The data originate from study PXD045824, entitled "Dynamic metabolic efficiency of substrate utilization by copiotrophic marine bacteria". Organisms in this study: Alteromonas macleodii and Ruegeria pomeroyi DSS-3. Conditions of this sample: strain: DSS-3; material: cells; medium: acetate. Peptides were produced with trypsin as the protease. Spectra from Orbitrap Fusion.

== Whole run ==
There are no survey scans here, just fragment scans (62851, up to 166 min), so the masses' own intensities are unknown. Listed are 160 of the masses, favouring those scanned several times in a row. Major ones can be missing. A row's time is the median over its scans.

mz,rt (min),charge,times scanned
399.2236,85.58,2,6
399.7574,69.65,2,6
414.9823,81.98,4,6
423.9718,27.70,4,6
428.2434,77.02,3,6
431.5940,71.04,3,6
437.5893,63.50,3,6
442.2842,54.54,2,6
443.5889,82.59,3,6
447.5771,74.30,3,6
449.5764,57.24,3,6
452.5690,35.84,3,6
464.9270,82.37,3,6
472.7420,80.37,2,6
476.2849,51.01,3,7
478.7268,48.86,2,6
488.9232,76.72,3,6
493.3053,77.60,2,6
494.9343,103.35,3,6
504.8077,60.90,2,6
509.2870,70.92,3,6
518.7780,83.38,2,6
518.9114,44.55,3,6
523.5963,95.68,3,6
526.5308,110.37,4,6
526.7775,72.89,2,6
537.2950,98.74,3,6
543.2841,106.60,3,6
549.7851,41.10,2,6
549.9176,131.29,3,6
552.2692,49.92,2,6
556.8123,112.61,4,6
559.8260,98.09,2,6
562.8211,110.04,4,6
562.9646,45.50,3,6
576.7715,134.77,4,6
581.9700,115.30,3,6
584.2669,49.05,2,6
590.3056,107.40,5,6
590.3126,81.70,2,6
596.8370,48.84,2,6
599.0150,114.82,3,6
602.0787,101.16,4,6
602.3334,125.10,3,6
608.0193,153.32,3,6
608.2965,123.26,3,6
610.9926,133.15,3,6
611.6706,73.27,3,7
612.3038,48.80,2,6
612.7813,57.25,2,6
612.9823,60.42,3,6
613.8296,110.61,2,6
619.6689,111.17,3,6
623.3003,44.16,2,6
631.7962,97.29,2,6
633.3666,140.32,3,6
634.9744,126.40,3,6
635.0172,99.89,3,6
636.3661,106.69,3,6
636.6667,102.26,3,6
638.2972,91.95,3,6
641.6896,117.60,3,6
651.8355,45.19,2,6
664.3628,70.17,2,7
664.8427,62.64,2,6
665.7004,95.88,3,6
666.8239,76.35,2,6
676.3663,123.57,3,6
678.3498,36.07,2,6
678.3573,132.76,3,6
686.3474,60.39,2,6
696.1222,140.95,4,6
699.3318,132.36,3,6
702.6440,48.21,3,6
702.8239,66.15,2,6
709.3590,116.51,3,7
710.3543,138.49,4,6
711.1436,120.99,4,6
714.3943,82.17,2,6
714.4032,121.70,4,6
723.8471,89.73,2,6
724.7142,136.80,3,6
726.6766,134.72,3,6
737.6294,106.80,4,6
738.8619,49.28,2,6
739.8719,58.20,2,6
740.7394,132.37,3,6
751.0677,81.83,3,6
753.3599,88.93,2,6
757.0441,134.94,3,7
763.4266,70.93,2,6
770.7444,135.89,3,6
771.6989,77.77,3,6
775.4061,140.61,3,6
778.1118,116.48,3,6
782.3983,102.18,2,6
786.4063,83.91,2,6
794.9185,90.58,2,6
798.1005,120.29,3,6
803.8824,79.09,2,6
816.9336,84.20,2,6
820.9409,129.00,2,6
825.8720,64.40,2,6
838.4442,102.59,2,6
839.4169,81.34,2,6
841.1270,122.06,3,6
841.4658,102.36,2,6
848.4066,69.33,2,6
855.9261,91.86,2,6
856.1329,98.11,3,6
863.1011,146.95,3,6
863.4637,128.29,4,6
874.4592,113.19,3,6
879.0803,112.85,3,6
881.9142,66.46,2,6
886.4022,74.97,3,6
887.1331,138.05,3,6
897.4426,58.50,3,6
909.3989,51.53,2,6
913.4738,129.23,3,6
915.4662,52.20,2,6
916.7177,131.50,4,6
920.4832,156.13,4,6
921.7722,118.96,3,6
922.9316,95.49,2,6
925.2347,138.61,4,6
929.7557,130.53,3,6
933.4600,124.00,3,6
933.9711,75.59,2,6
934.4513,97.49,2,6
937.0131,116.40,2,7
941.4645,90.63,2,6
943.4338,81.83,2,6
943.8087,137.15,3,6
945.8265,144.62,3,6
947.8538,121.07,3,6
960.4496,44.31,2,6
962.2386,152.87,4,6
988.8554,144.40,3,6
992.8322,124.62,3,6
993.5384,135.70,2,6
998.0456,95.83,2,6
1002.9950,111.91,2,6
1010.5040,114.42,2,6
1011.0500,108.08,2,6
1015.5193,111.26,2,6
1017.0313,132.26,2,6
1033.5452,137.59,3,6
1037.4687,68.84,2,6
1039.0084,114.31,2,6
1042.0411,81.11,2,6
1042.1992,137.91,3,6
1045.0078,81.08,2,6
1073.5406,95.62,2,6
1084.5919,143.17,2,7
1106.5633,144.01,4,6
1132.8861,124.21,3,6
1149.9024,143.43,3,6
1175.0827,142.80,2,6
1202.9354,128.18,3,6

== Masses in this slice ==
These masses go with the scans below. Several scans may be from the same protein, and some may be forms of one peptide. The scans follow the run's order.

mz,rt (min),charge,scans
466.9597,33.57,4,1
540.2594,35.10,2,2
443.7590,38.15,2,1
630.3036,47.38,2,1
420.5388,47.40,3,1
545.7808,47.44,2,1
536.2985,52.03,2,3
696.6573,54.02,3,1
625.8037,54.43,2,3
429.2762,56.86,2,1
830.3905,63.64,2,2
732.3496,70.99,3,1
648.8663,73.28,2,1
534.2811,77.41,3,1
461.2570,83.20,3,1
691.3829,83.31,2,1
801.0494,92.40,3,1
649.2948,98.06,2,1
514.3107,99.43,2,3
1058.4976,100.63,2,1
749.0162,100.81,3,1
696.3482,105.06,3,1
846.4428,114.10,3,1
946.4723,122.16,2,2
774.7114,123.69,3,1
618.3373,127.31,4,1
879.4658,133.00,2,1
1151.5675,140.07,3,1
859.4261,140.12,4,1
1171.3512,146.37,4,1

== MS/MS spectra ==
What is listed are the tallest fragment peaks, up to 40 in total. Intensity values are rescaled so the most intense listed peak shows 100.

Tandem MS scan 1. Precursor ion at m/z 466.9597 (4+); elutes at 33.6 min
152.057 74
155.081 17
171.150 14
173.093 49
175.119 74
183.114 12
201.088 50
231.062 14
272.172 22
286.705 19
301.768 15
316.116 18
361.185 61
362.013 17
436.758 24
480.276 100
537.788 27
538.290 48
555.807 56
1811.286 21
Sequences that fit:
* AEDDDDQDSGNELRKR via the M+2 peak, probability 0.90
Matched peaks: 173.09: a2, 175.12: y1, 201.09: b2, 231.06: int DD, 286.71: y4++, 316.12: b3, 436.76: y7++, 480.28: y8++, 537.79: y9++, 538.29: y9++ M+1

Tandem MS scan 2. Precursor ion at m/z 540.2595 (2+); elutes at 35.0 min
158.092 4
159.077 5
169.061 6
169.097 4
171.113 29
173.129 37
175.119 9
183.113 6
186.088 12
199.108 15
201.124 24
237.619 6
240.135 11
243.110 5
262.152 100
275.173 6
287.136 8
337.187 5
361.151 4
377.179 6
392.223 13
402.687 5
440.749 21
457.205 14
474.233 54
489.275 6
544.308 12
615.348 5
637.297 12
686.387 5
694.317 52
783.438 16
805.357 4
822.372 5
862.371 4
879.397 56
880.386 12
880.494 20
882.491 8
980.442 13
Sequences that fit:
* VTGQGYPDSR, probability 0.99
Matched peaks: 158.09: y1-NH3, 159.08: int TG, 173.13: a2, 175.12: y1, 183.11: b2-H2O, 186.09: int GQ, 201.12: b2, 240.14: b3-H2O, 243.11: int GQG, 262.15: y2, 287.14: int TGQ, 377.18: y3, 402.69: y7-H2O++, 457.21: y4-NH3, 474.23: y4, 637.30: y5, 694.32: y6, 805.36: y7-NH3, 822.37: y7, 862.37: y8-NH3, 879.40: y8, 980.44: y9
Looks chimeric with: TPPPAAPAAASK [z=2] - 199.11: b2, 544.31: y6, 615.35: y7, 686.39: y8, 783.44: y9, 880.49: y10

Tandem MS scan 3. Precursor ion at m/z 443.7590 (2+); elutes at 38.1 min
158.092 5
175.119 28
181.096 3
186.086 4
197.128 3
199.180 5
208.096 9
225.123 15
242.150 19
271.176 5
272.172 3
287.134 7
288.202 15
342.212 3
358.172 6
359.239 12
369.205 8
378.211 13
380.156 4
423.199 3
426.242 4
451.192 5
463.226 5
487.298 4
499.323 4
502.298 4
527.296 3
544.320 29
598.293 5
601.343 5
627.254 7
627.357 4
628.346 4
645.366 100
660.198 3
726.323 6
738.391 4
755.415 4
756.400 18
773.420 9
Sequences that fit:
* LQTGQAIR, probability 0.99
Matched peaks: 158.09: y1-NH3, 175.12: y1, 186.09: int GQ, 225.12: b2-NH3, 242.15: b2, 271.18: y2-NH3, 287.13: int QTG, 288.20: y2, 342.21: y3-NH3, 358.17: int TGQA, 359.24: y3, 378.21: y7-H2O++, 487.30: y4, 527.30: y5-NH3, 544.32: y5, 627.36: y6-H2O, 628.35: y6-NH3, 645.37: y6, 755.42: y7-H2O, 756.40: y7-NH3, 773.42: y7

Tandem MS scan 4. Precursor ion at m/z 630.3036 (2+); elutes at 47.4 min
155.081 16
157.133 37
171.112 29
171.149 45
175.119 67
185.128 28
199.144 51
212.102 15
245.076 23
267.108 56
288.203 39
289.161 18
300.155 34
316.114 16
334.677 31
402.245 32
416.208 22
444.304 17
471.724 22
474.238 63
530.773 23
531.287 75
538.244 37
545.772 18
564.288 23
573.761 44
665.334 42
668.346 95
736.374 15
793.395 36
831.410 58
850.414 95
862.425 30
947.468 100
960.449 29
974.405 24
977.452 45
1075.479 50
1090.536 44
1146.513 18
Sequences that fit:
* LADEYHEINR, probability 0.99
Matched peaks: 157.13: a2, 175.12: y1, 185.13: b2, 245.08: int DE, 267.11: int HE, 289.16: y2, 300.16: b3, 316.11: int ADE, 334.68: y5++, 402.25: y3, 416.21: y6++, 471.72: y7-H2O++, 531.29: y4, 538.24: y8++, 573.76: y9++, 668.35: y5, 831.41: y6, 960.45: y7, 1075.48: y8, 1146.51: y9

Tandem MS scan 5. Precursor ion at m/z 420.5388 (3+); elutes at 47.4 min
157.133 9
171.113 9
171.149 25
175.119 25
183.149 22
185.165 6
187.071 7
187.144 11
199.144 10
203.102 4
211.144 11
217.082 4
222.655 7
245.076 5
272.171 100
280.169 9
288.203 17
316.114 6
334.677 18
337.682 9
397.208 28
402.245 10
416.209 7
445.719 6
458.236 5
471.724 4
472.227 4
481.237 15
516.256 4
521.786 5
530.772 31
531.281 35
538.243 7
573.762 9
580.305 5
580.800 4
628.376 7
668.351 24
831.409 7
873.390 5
The same neutral mass as scan 4, at another charge and at about the same time. The peaks in common include that scan's y1, y3, y5, y5++, y6, y6++, y8++ and y9++.
Sequences that fit:
* LADEYHEINR, probability 0.99
Matched peaks: 157.13: a2, 175.12: y1, 316.11: int ADE, 334.68: y5++, 402.25: y3, 416.21: y6++, 471.72: y7-H2O++, 472.23: y7-H2O++ M+1, 538.24: y8++, 573.76: y9++, 668.35: y5, 831.41: y6

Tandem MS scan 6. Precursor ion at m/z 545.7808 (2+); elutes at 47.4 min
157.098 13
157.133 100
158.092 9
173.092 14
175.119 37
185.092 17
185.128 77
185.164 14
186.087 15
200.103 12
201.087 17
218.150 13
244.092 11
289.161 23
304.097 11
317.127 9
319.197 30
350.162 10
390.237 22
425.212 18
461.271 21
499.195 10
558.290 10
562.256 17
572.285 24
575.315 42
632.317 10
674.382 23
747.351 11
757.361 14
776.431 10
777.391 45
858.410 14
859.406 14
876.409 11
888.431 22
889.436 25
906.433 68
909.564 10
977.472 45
Sequences that fit:
* LAECVNAATAK, probability 0.99
Matched peaks: 157.13: a2, 158.09: int NA-CO, 173.09: int AT, 185.13: b2, 186.09: int NA, 201.09: int AE, 218.15: y2, 304.10: int AEC, 317.13: int CVN, 319.20: y3, 390.24: y4, 461.27: y5, 558.29: y6-NH3, 575.32: y6, 674.38: y7, 777.39: y8, 888.43: y9-H2O, 906.43: y9, 977.47: y10

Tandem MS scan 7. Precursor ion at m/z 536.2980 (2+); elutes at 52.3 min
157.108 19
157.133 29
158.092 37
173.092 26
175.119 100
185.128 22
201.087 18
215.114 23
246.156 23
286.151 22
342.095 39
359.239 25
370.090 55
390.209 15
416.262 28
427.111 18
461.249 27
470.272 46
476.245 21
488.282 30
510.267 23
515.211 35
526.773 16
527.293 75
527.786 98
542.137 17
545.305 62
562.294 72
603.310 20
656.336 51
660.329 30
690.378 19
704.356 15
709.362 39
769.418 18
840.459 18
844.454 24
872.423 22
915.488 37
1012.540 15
Sequences that fit:
* RAALDEIAGR, probability 0.99
Matched peaks: 157.11: y1-H2O, 157.13: int AL-CO, 158.09: y1-NH3, 175.12: y1, 185.13: int AL, 215.11: y2-NH3, 286.15: y3-NH3, 416.26: y4, 510.27: b5-NH3, 527.29: b5, 527.79: parent-NH3++, 545.31: y5, 656.34: b6, 660.33: y6, 769.42: b7, 840.46: b8, 844.45: y8, 915.49: y9

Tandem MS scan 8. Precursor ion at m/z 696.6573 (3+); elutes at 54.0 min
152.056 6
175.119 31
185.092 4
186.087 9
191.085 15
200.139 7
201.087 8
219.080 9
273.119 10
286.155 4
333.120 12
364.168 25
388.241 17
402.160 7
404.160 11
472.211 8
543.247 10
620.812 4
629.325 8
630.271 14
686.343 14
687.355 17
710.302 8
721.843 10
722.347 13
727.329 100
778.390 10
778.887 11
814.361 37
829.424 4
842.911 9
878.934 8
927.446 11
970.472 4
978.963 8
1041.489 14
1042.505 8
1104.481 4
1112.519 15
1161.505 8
Sequences that fit:
* MSNAELSDKANLSPSAC[Carbamidomethyl]HR, probability 0.99
Matched peaks: 175.12: y1, 185.09: int SP, 186.09: int NA, 191.09: a2, 200.14: int KA, 201.09: int AE, 219.08: b2, 273.12: int SNA, 333.12: b3, 364.17: y6++, 402.16: int SNAE, 404.16: b4, 472.21: y3, 543.25: y4, 620.81: y11++, 630.27: y5, 710.30: y6-NH3, 721.84: y13++, 722.35: y13++ M+1, 727.33: y6, 778.39: y14++, 778.89: y14++ M+1, 814.36: y7, 842.91: y15++, 927.45: y8, 978.96: y18++, 1041.49: y9, 1112.52: y10

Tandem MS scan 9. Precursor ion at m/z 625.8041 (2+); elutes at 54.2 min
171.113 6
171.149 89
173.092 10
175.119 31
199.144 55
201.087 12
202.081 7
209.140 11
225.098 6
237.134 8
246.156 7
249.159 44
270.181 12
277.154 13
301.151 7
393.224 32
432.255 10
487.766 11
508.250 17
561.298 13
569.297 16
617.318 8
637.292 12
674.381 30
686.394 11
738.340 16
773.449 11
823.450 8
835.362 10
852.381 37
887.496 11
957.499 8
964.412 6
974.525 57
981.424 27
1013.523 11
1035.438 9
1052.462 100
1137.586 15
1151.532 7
Sequences that fit:
* VVAENTEDFAR, probability 0.99
Matched peaks: 171.11: int VA, 171.15: a2, 173.09: int AE-CO, 175.12: y1, 199.14: b2, 201.09: int AE, 246.16: y2, 270.18: b3, 393.22: y3, 508.25: y4, 637.29: y5, 738.34: y6, 835.36: y7-NH3, 852.38: y7, 981.42: y8, 1035.44: y9-NH3, 1052.46: y9, 1151.53: y10

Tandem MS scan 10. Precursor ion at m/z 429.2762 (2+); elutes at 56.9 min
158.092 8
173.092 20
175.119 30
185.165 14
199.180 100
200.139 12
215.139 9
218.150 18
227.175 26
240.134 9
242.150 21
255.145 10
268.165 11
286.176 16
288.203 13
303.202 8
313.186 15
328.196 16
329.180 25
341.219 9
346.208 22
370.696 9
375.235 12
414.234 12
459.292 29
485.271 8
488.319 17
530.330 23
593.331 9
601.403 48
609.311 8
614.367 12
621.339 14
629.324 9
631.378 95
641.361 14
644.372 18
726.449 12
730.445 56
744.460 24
Sequences that fit:
* ILTALQAK, probability 0.99
Matched peaks: 173.09: int TA, 199.18: a2, 200.14: y2-H2O, 215.14: int LT, 218.15: y2, 227.18: b2, 242.15: int LQ, 268.17: int LTA-H2O, 286.18: int LTA, 313.19: int ALQ, 328.20: y3-H2O, 329.18: y3-NH3, 346.21: y3, 414.23: int TALQ, 459.29: y4, 530.33: y5, 631.38: y6, 726.45: y7-H2O, 744.46: y7

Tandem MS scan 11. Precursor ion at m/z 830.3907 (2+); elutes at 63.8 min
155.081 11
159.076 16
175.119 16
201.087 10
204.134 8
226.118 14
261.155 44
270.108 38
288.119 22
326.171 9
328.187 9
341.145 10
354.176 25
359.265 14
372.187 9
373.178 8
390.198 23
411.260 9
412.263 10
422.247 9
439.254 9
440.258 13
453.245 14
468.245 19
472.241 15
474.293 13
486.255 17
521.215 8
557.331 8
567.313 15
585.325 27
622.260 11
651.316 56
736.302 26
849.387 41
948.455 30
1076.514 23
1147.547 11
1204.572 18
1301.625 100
Sequences that fit:
* GTEAPGAQVLNTC[Carbamidomethyl]ADR, probability 0.99
Matched peaks: 155.08: int PG, 159.08: b2, 175.12: y1, 201.09: int EA, 226.12: int APG, 270.11: b3-H2O, 288.12: b3, 341.15: b4-H2O, 354.18: int PGAQ, 453.25: int PGAQV, 521.22: y4, 622.26: y5, 651.32: y12++, 736.30: y6, 849.39: y7, 948.46: y8, 1076.51: y9, 1147.55: y10, 1204.57: y11, 1301.63: y12

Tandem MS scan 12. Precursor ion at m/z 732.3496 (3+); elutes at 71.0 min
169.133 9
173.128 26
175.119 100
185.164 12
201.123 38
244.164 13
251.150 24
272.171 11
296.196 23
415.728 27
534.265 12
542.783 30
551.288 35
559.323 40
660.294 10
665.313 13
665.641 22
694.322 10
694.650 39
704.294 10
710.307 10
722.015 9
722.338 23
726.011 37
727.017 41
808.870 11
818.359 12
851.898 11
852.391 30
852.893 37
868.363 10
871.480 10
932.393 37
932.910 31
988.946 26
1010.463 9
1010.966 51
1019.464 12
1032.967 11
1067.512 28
Sequences that fit:
* LSLC[Carbamidomethyl]SSC[Carbamidomethyl]LGDRDRDLAAER via the M+1 peak, probability 0.85
Matched peaks: 173.13: a2, 175.12: y1, 201.12: b2, 296.20: b3-H2O, 415.73: y7++, 542.78: y9-NH3++, 551.29: y9++, 559.32: y5, 665.31: y17+++, 694.32: y18+++, 726.01: parent-H2O+++, 808.87: y14-NH3++, 818.36: b14++, 851.90: y15-H2O++, 852.39: y15-NH3++, 852.89: y15-NH3++ M+1, 932.39: y16-NH3++, 988.95: y17-NH3++, 1010.46: b18++, 1010.97: b18++ M+1

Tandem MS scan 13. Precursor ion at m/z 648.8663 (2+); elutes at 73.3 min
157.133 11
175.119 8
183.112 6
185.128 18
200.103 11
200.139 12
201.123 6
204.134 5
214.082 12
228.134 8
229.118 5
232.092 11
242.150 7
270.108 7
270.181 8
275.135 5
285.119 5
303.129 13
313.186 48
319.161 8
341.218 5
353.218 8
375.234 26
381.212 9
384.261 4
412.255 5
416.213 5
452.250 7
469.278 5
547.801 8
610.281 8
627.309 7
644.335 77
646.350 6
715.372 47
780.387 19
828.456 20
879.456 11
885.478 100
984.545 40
Sequences that fit:
* LAQVGLAPGDISR, probability 0.99
Matched peaks: 157.13: a2, 175.12: y1, 183.11: int IS-H2O, 185.13: b2, 200.10: int AQ, 200.14: int QV-CO, 201.12: int IS, 228.13: int QV, 229.12: int DI, 242.15: int GLA, 270.11: int PGD, 270.18: int VGL, 313.19: b3, 341.22: int VGLA, 375.23: y3, 384.26: a4, 412.26: b4, 452.25: b5-NH3, 469.28: b5, 547.80: y11-H2O++, 627.31: y6-NH3, 644.34: y6, 715.37: y7, 828.46: y8, 885.48: y9, 984.55: y10
Looks chimeric with: SSGALVGLYQDGK [z=2] - 204.13: y2, 232.09: b3, 303.13: b4, 319.16: y3, 416.21: b5, 610.28: y5, 780.39: y7, 879.46: y8

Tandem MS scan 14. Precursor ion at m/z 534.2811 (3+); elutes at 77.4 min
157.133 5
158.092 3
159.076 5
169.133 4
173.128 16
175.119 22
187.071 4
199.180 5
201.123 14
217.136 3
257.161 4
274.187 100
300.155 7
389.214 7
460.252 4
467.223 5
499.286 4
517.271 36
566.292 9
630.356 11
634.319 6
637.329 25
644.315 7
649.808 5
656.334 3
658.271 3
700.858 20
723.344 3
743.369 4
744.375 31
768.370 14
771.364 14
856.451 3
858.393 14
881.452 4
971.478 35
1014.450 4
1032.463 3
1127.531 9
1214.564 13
Sequences that fit:
* LSLVRGDDDLGADVR, probability 0.99
Matched peaks: 158.09: y1-NH3, 159.08: int AD-CO, 173.13: a2, 175.12: y1, 187.07: int AD, 201.12: b2, 257.16: y2-NH3, 274.19: y2, 389.21: y3, 460.25: y4, 517.27: y5, 630.36: y6, 644.32: y12++, 700.86: y13++, 744.38: y14++, 856.45: b8, 971.48: b9, 1014.45: y10-H2O, 1032.46: y10

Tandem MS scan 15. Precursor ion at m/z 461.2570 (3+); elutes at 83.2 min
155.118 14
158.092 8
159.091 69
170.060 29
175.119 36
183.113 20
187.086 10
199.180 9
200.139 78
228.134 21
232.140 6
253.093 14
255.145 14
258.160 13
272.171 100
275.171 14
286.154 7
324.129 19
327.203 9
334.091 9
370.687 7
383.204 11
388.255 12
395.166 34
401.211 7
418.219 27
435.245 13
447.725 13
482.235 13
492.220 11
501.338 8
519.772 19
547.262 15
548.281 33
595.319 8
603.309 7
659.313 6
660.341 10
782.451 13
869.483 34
Sequences that fit:
* NLVWSGSHLIGAK, probability 0.99
Matched peaks: 159.09: immonium W, 200.14: a2, 228.13: b2, 275.17: y3, 327.20: b3, 388.26: y4, 435.25: y9++, 501.34: y5, 519.77: y10-NH3++, 782.45: y8, 869.48: y9

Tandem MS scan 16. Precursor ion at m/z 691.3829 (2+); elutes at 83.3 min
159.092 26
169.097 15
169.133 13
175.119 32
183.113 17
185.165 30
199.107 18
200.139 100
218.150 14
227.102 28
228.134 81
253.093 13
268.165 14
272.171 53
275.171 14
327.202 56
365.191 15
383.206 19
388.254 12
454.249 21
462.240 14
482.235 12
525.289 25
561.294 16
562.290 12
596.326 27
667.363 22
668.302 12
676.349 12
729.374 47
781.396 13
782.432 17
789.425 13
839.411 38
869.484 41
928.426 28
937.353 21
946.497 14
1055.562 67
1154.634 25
The same neutral mass as scan 15, at another charge and at about the same time. Recurring here: scan 15's b2, b3, y3, y4 and y9.
Sequences that fit:
* NLVWSGSHLIGAK, probability 0.99
Matched peaks: 159.09: immonium W, 200.14: a2, 218.15: y2, 228.13: b2, 275.17: y3, 327.20: b3, 388.25: y4, 869.48: y9, 1055.56: y10, 1154.63: y11
Looks chimeric with: IAPVM[Oxidation]DSEFDLGDAAAAHAR [z=3] - 175.12: y1, 454.25: y4, 525.29: y5, 596.33: y6, 667.36: y7, 839.41: y9

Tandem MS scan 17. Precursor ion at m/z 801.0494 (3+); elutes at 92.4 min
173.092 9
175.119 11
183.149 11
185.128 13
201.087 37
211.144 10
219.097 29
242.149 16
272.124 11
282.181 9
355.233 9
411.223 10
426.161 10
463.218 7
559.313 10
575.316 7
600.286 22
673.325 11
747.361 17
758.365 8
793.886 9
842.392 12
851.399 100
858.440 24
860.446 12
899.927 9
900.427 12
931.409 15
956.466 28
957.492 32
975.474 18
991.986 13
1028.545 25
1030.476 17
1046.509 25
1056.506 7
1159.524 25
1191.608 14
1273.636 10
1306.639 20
Sequences that fit:
* RSTQAEEEVEKLDADPLAEAAE, probability 0.99
Matched peaks: 183.15: int PL-CO, 185.13: int LA, 201.09: y2-H2O, 211.14: int PL, 219.10: y2, 272.12: y3-H2O, 282.18: int PLA, 411.22: int PLAE, 673.33: b6, 758.37: b13++, 793.89: b14++, 842.39: b15-H2O++, 851.40: b15++, 899.93: b16++, 900.43: b16++ M+1, 931.41: b8, 956.47: b17++, 991.99: b18++, 1030.48: b9, 1056.51: b19++, 1159.52: b10
Looks chimeric with: EAEGGLADLGDLDTAR [z=2] - 175.12: y1, 575.32: y5, 747.36: y7, 860.45: y8, 975.47: y9, 1046.51: y10, 1273.64: y13

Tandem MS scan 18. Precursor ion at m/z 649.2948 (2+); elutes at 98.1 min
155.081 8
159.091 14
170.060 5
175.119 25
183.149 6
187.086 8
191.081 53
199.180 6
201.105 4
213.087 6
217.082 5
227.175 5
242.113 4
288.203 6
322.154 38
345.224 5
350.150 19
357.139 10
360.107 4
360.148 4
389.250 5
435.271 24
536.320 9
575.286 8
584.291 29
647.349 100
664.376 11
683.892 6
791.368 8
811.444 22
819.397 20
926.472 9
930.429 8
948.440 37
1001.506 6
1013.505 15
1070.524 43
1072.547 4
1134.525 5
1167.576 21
Sequences that fit:
* YWEGDPDFLR, probability 0.99
Matched peaks: 159.09: immonium W, 175.12: y1, 213.09: int DP, 288.20: y2, 322.15: a2, 350.15: b2, 435.27: y3, 647.35: y5, 819.40: y7, 930.43: y8-H2O, 948.44: y8, 1134.53: y9
Looks chimeric with: MPGSDFQFTIR [z=2] - 389.25: y3, 536.32: y4, 664.38: y5, 811.44: y6, 926.47: y7, 1013.51: y8, 1070.52: y9, 1167.58: y10

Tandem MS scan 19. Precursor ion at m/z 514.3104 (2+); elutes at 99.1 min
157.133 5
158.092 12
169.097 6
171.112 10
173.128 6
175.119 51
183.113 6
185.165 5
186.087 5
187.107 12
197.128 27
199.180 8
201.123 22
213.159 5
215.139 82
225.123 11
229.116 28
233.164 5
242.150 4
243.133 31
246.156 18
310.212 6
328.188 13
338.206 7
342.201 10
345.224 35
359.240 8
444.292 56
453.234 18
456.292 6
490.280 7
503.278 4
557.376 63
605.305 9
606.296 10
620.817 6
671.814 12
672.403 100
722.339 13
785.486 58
Sequences that fit:
* ELIDLVVAR, probability 0.99
Matched peaks: 158.09: y1-NH3, 171.11: int VA, 175.12: y1, 185.17: int LV-CO, 201.12: int ID-CO, 213.16: int LV, 215.14: a2, 225.12: b2-H2O, 229.12: int ID, 243.13: b2, 246.16: y2, 328.19: y6-NH3++, 338.21: b3-H2O, 342.20: int LID, 345.22: y3, 444.29: y4, 453.23: b4-H2O, 557.38: y5, 672.40: y6, 785.49: y7

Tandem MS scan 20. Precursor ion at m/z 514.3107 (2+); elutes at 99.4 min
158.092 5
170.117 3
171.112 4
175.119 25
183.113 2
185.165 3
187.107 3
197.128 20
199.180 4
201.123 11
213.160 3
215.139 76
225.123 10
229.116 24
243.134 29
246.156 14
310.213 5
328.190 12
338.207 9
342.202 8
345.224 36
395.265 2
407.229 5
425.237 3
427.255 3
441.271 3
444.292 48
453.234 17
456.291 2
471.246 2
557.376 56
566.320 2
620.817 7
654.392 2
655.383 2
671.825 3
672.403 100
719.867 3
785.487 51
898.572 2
Same precursor as scan 19 and at about the same time. Shared peaks include that scan's b2, y1, y2, y3, y4, y5, y6 and y7.
Sequences that fit:
* ELIDLVVAR, probability 0.99
Matched peaks: 158.09: y1-NH3, 171.11: int VA, 175.12: y1, 185.17: int LV-CO, 201.12: int ID-CO, 213.16: int LV, 215.14: a2, 225.12: b2-H2O, 229.12: int ID, 243.13: b2, 246.16: y2, 328.19: y6-NH3++, 338.21: b3-H2O, 342.20: int LID, 345.22: y3, 427.26: int DLVV, 441.27: int IDLV, 444.29: y4, 453.23: b4-H2O, 471.25: b4, 557.38: y5, 566.32: b5-H2O, 654.39: y6-H2O, 672.40: y6, 785.49: y7, 898.57: y8

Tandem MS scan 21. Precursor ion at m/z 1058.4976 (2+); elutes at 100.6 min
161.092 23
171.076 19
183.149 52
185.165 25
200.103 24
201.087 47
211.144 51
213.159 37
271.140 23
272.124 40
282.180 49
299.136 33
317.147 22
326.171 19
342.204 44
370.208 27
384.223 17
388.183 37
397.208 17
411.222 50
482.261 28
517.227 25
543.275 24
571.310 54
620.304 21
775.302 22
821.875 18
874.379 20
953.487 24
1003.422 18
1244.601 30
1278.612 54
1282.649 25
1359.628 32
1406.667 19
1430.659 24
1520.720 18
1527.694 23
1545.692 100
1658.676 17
Sequences that fit:
* STQAEEEVEKLDADPLAEAA, probability 0.99
Matched peaks: 161.09: y2, 171.08: b2-H2O, 183.15: int PL-CO, 200.10: int QA, 201.09: int AE, 211.14: int PL, 272.12: y3-H2O, 282.18: int PLA, 299.14: b3-H2O, 317.15: b3, 326.17: int DPL, 388.18: b4, 397.21: int ADPL, 411.22: int PLAE, 482.26: int PLAEA, 517.23: b5, 571.31: y6, 821.88: b15++, 874.38: b8, 1003.42: b9, 1244.60: b11, 1359.63: b12, 1430.66: b13, 1527.69: b14-H2O, 1545.69: b14

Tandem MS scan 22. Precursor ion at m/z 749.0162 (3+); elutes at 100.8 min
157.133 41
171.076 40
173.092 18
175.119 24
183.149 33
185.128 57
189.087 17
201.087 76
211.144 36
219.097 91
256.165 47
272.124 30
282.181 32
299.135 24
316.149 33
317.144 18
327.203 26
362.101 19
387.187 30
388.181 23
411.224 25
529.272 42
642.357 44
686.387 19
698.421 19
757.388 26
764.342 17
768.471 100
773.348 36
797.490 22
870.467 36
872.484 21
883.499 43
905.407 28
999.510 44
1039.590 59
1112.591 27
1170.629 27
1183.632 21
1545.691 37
Relative to scan 21, this peptide measures about 129.05 Da heavier. Shared peaks include that scan's b3, b4 and b14.
Sequences that fit:
* STQAEEEVEKLDADPLAEAAE, probability 0.90
Matched peaks: 171.08: b2-H2O, 189.09: b2, 201.09: y2-H2O, 219.10: y2, 272.12: y3-H2O, 282.18: int PLA, 299.14: b3-H2O, 317.14: b3, 388.18: b4, 411.22: int PLAE, 764.34: b14-H2O++, 773.35: b14++, 1545.69: b14
Looks chimeric with: ALAAMGVDPVQGVLR [z=2] - 175.12: y1, 185.13: b2, 256.17: b3, 327.20: b4, 768.47: y7, 883.50: y8, 1039.59: y10, 1170.63: y11

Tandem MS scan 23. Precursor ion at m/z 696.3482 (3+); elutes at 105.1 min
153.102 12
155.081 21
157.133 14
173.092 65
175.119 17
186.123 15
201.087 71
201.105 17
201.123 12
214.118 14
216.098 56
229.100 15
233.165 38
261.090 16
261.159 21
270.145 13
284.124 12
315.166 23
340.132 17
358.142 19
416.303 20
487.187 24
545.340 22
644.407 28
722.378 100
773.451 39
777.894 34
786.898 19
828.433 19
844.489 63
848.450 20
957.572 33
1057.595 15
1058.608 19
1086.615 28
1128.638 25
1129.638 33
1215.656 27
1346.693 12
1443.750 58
Sequences that fit:
* AETNVEPMEELAEVELRK, probability 0.99
Matched peaks: 173.09: a2, 186.12: int NV-CO, 201.09: b2, 201.11: int PM-CO, 214.12: int NV, 216.10: int TN, 229.10: int PM, 261.09: int ME, 284.12: b3-H2O, 315.17: int TNV, 340.13: int EPM-H2O, 358.14: int EPM, 487.19: int EPME, 545.34: y4, 644.41: y5, 722.38: y12++, 773.45: y6, 777.89: y13-H2O++, 786.90: y13++, 844.49: y7, 957.57: y8, 1086.62: y9, 1215.66: y10, 1346.69: y11, 1443.75: y12

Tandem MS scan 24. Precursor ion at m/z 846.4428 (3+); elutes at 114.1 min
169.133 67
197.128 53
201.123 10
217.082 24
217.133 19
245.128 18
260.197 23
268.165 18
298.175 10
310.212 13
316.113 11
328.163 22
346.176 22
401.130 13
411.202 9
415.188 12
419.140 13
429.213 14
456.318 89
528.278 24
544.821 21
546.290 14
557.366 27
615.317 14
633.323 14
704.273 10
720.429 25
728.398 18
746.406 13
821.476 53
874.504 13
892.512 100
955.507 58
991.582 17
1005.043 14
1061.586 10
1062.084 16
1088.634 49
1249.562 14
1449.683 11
Sequences that fit: no confident match
Several fragments fit a peptide of similar m/z: LSPFTTVNGISESDPVATYTPVIK [z=3] - 201.12: b2, 260.20: y2, 298.18: b3, 456.32: y4, 546.29: b5, 557.37: y5, 720.43: y6, 746.41: b7, 821.48: y7, 892.51: y8, 991.58: y9, 1088.63: y10

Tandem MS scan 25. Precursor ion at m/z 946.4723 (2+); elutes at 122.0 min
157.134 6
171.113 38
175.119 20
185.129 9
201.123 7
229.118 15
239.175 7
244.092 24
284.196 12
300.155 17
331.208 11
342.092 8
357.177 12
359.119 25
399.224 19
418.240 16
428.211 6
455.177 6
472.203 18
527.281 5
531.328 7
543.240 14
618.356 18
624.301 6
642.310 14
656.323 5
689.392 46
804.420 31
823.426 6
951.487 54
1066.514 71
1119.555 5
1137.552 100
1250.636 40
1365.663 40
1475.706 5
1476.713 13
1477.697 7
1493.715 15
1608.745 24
Sequences that fit:
* VALDQDLADFDASLSGVR, probability 0.99
Matched peaks: 157.13: int AL-CO, 171.11: b2, 175.12: y1, 185.13: int AL, 201.12: int SL, 229.12: int LD, 244.09: int DQ, 284.20: b3, 300.16: int ALD, 331.21: y3, 357.18: int LDQ, 359.12: int DQD, 399.22: b4, 418.24: y4, 428.21: int ALDQ, 472.20: int LDQD, 527.28: b5, 531.33: y5, 618.36: y6, 624.30: b6-H2O, 642.31: b6, 689.39: y7, 804.42: y8, 951.49: y9, 1066.51: y10, 1137.55: y11, 1250.64: y12, 1365.66: y13, 1475.71: y14-H2O, 1493.72: y14, 1608.75: y15

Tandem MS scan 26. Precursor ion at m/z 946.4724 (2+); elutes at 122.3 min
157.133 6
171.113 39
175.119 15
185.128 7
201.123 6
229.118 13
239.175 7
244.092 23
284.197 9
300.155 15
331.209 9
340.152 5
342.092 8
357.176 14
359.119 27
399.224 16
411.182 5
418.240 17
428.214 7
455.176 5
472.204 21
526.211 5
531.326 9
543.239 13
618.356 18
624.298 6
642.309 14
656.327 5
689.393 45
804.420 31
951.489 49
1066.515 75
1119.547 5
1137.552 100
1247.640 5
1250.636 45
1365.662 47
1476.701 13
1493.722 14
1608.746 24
Same precursor as scan 25 and at about the same time. The peaks in common include scan 25's y8, y9, y10, y11, y12, y13, y14 and y15.
Sequences that fit:
* VALDQDLADFDASLSGVR, probability 0.99
Matched peaks: 157.13: int AL-CO, 171.11: b2, 175.12: y1, 185.13: int AL, 201.12: int SL, 229.12: int LD, 244.09: int DQ, 284.20: b3, 300.16: int ALD, 331.21: y3, 357.18: int LDQ, 359.12: int DQD, 399.22: b4, 418.24: y4, 428.21: int ALDQ, 472.20: int LDQD, 531.33: y5, 618.36: y6, 624.30: b6-H2O, 642.31: b6, 689.39: y7, 804.42: y8, 951.49: y9, 1066.52: y10, 1119.55: y11-H2O, 1137.55: y11, 1250.64: y12, 1365.66: y13, 1476.70: y14-NH3, 1493.72: y14, 1608.75: y15

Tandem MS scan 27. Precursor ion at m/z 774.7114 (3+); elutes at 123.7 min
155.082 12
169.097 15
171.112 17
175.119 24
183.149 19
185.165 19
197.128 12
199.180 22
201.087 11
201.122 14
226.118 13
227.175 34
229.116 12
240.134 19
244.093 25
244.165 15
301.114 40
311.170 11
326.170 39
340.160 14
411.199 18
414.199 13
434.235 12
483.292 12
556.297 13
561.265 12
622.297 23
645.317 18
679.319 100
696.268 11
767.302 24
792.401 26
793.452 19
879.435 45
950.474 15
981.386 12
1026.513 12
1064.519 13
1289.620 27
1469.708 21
Sequences that fit:
* DQGLFFPIDPGANASLGGMASTR, probability 0.99
Matched peaks: 155.08: int PG, 171.11: int GL, 175.12: y1, 201.12: int SL, 226.12: int PGA, 229.12: int ID, 244.09: b2, 301.11: b3, 326.17: int PID, 340.16: y7++, 411.20: int PGANA, 414.20: b4, 434.24: y4, 561.27: b5, 622.30: y6, 645.32: y14++, 679.32: y7, 792.40: y8, 879.44: y9, 950.47: y10, 1064.52: y11, 1289.62: y14

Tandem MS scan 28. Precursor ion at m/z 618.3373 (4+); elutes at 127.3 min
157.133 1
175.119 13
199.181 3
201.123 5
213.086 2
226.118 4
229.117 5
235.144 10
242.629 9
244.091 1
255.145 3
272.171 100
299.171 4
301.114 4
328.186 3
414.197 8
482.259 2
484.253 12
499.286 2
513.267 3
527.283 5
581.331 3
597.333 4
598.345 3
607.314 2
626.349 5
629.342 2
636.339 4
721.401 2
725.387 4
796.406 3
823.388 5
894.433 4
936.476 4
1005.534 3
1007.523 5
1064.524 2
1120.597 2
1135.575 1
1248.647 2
Sequences that fit:
* IGQDLVLAGDILHSEALQLPDPR, probability 0.90
Matched peaks: 175.12: y1, 201.12: int DL-CO, 213.09: int PD, 229.12: int DL, 242.63: y4++, 244.09: int QD, 255.15: y2-NH3, 272.17: y2, 299.17: b3, 301.11: int GQD, 328.19: int DLV, 414.20: b4, 484.25: y4, 499.29: a5, 527.28: b5, 597.33: y5, 626.35: b6, 725.39: y6

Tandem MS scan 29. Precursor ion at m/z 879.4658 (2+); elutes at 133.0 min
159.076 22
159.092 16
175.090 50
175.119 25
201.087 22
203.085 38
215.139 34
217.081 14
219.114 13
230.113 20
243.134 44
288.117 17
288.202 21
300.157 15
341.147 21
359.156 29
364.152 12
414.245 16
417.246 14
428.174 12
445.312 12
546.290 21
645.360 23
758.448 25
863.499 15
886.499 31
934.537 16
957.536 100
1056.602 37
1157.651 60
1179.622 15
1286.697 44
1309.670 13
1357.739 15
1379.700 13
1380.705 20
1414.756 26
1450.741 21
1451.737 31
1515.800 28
Sequences that fit:
* IETGAETVAQLVEELR, probability 0.99
Matched peaks: 159.08: int TG, 175.12: y1, 201.09: int AE, 215.14: a2, 230.11: int TGA, 243.13: b2, 288.12: int ETG, 288.20: y2, 359.16: int ETGA, 417.25: y3, 546.29: y4, 645.36: y5, 758.45: y6, 886.50: y7, 957.54: y8, 1056.60: y9, 1157.65: y10, 1286.70: y11, 1357.74: y12, 1414.76: y13, 1515.80: y14

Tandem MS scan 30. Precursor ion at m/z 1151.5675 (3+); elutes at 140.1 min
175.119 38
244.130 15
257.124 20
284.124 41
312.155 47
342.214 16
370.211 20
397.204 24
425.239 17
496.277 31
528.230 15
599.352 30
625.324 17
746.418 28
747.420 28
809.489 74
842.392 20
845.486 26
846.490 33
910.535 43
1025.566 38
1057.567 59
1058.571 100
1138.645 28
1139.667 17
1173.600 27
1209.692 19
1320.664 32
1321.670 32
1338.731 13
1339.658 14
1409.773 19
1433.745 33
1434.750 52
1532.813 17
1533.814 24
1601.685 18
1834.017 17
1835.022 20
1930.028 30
Sequences that fit:
* TAAAPTEAEPAEAEM[Oxidation]MPVDIAEALDTPLPEVVR via the M+2 peak, probability 0.45
* TAAAPTEAEPAEAEMM[Oxidation]PVDIAEALDTPLPEVVR via the M+2 peak, probability 0.45
Positional isomers that this scan does not fully resolve.
Matched peaks (best match): 175.12: y1, 244.13: b3, 312.16: int PVD, 425.24: int PVDI, 496.28: int PVDIA, 528.23: int PTEAE, 599.35: y5, 625.32: int PVDIAE, 809.49: y7, 842.39: b9, 910.54: y8, 1025.57: y9, 1138.65: y10, 1209.69: y11, 1338.73: y12, 1409.77: y13, 1834.02: y17, 1835.02: y17 M+1

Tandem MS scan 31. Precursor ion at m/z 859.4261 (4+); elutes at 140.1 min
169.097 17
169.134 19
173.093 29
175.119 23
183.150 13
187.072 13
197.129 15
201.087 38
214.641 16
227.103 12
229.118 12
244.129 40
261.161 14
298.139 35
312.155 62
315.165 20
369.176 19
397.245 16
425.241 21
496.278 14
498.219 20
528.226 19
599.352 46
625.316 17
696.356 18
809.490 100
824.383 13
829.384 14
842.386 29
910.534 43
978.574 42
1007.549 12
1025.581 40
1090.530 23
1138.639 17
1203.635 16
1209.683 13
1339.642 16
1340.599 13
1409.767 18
Sequences that fit:
* TAAAPTEAEPAEAEMMPVDIAEALDTPLPEVVR, probability 0.90
Matched peaks: 169.10: int AP, 169.13: int PV-CO, 173.09: b2, 175.12: y1, 197.13: int PV, 201.09: int EA, 227.10: int EP, 229.12: int DI, 244.13: b3, 298.14: int AEP, 312.16: int PVD, 315.17: b4, 369.18: int AEPA, 425.24: int PVDI, 496.28: int PVDIA, 498.22: int PAEAE, 599.35: y5, 625.32: int PVDIAE, 809.49: y7, 824.38: b9-H2O, 842.39: b9, 910.53: y8, 1007.55: y9-H2O, 1138.64: y10, 1209.68: y11, 1409.77: y13

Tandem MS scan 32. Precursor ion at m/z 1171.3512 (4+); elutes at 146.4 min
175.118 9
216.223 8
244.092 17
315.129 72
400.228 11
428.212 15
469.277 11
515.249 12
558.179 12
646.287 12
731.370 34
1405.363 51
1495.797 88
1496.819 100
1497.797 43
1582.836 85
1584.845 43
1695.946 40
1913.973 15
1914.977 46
Sequences that fit: unidentified
Several fragments fit a peptide of similar m/z: DQAISMISPLIDQVVGELGAER [z=2] - 175.12: y1, 244.09: b2, 315.13: b3, 428.21: b4, 515.25: b5, 646.29: b6, 731.37: y7, 1582.84: y15

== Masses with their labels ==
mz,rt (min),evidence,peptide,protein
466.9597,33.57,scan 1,AEDDDDQDSGNELRKR via the M+2 peak,"DNA-binding protein HU, putative (Q5LQ84)"
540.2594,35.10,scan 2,VTGQGYPDSR,Glutathione S-transferase family protein (Q5LLZ9)
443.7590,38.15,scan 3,LQTGQAIR,D-lactate dehydrogenase (cytochrome) (Q5LVR6)
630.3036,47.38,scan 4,LADEYHEINR,DUF465 domain-containing protein (Q5LUG5)
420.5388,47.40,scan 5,LADEYHEINR,DUF465 domain-containing protein (Q5LUG5)
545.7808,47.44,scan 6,LAECVNAATAK,D-lactate dehydrogenase (cytochrome) (Q5LVR6)
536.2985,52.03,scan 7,RAALDEIAGR,Metallo-beta-lactamase family protein (Q5LRT6)
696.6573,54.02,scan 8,MSNAELSDKANLSPSAC[Carbamidomethyl]HR,"Transcriptional regulator, AsnC family (Q5LX17)"
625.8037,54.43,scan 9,VVAENTEDFAR,"Transcriptional regulator, AsnC family (Q5LX17)"
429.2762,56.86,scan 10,ILTALQAK,"Transcriptional regulator, AsnC family (Q5LX17)"
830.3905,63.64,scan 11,GTEAPGAQVLNTC[Carbamidomethyl]ADR,Metallo-beta-lactamase family protein (Q5LRT6)
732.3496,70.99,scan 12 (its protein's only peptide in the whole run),LSLC[Carbamidomethyl]SSC[Carbamidomethyl]LGDRDRDLAAER via the M+1 peak,Metal-binding protein (Q5LPH0) (rests on one peptide)
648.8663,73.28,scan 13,LAQVGLAPGDISR,Metallo-beta-lactamase family protein (Q5LRT6)
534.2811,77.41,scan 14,LSLVRGDDDLGADVR,Metallo-beta-lactamase family protein (Q5LRT6)
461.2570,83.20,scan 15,NLVWSGSHLIGAK,Metallo-beta-lactamase family protein (Q5LRT6)
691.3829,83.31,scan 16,NLVWSGSHLIGAK,Metallo-beta-lactamase family protein (Q5LRT6)
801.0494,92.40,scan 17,RSTQAEEEVEKLDADPLAEAAE,"DNA-binding protein HU, putative (Q5LQ84)"
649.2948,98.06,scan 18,YWEGDPDFLR,Glutathione S-transferase family protein (Q5LLZ9)
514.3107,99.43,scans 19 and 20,ELIDLVVAR,"DNA-binding protein HU, putative (Q5LQ84)"
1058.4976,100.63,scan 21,STQAEEEVEKLDADPLAEAA,"DNA-binding protein HU, putative (Q5LQ84)"
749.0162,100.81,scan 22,STQAEEEVEKLDADPLAEAAE,"DNA-binding protein HU, putative (Q5LQ84)"
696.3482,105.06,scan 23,AETNVEPMEELAEVELRK,DUF465 domain-containing protein (Q5LUG5)
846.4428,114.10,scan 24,unknown,-
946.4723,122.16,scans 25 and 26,VALDQDLADFDASLSGVR,moaD
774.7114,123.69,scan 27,DQGLFFPIDPGANASLGGMASTR,D-lactate dehydrogenase (cytochrome) (Q5LVR6)
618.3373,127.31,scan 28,IGQDLVLAGDILHSEALQLPDPR,Metallo-beta-lactamase family protein (Q5LRT6)
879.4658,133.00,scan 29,IETGAETVAQLVEELR,moaD
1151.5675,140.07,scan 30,TAAAPTEAEPAEAEM[Oxidation]MPVDIAEALDTPLPEVVR via the M+2 peak (site uncertain),"DNA-binding protein HU, putative (Q5LQ84)"
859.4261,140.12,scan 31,TAAAPTEAEPAEAEMMPVDIAEALDTPLPEVVR,"DNA-binding protein HU, putative (Q5LQ84)"
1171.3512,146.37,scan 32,unknown,-

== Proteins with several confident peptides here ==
- Scans 1, 17, 19, 20, 21, 22, 30 and 31: 6 peptides of DNA-binding protein HU, putative (SPO2612, Q5LQ84). These scans cover residues 29-86 and 143-164 of its 164 residues.
- Scans 2 and 18: 2 peptides of Glutathione S-transferase family protein (SPO3764, Q5LLZ9). These scans cover residues 34-43 and 118-127 of its 221 residues.
- Scans 3, 6 and 27: 3 peptides of D-lactate dehydrogenase (cytochrome) (SPO0634, Q5LVR6). These scans cover residues 29-36, 134-156 and 357-367 of its 465 residues.
- Scans 4, 5 and 23: 2 peptides of DUF465 domain-containing protein (SPO1089, Q5LUG5). These scans cover residues 32-41 and 46-63 of its 79 residues.
- Scans 7, 11, 13, 14, 15, 16 and 28: 6 peptides of Metallo-beta-lactamase family protein (SPO2038, Q5LRT6). These scans cover residues 87-99, 138-168, 184-206 and 223-245 of its 261 residues.
- Scans 8, 9 and 10: 3 peptides of Transcriptional regulator, AsnC family (SPO0223, Q5LX17). These scans cover residues 10-17, 20-38 and 110-120 of its 152 residues.
- Scans 25, 26 and 29: 2 peptides of Molybdopterin synthase sulfur carrier subunit (moaD, Q5LMD0). These scans cover residues 20-35 and 53-70 of its 81 residues.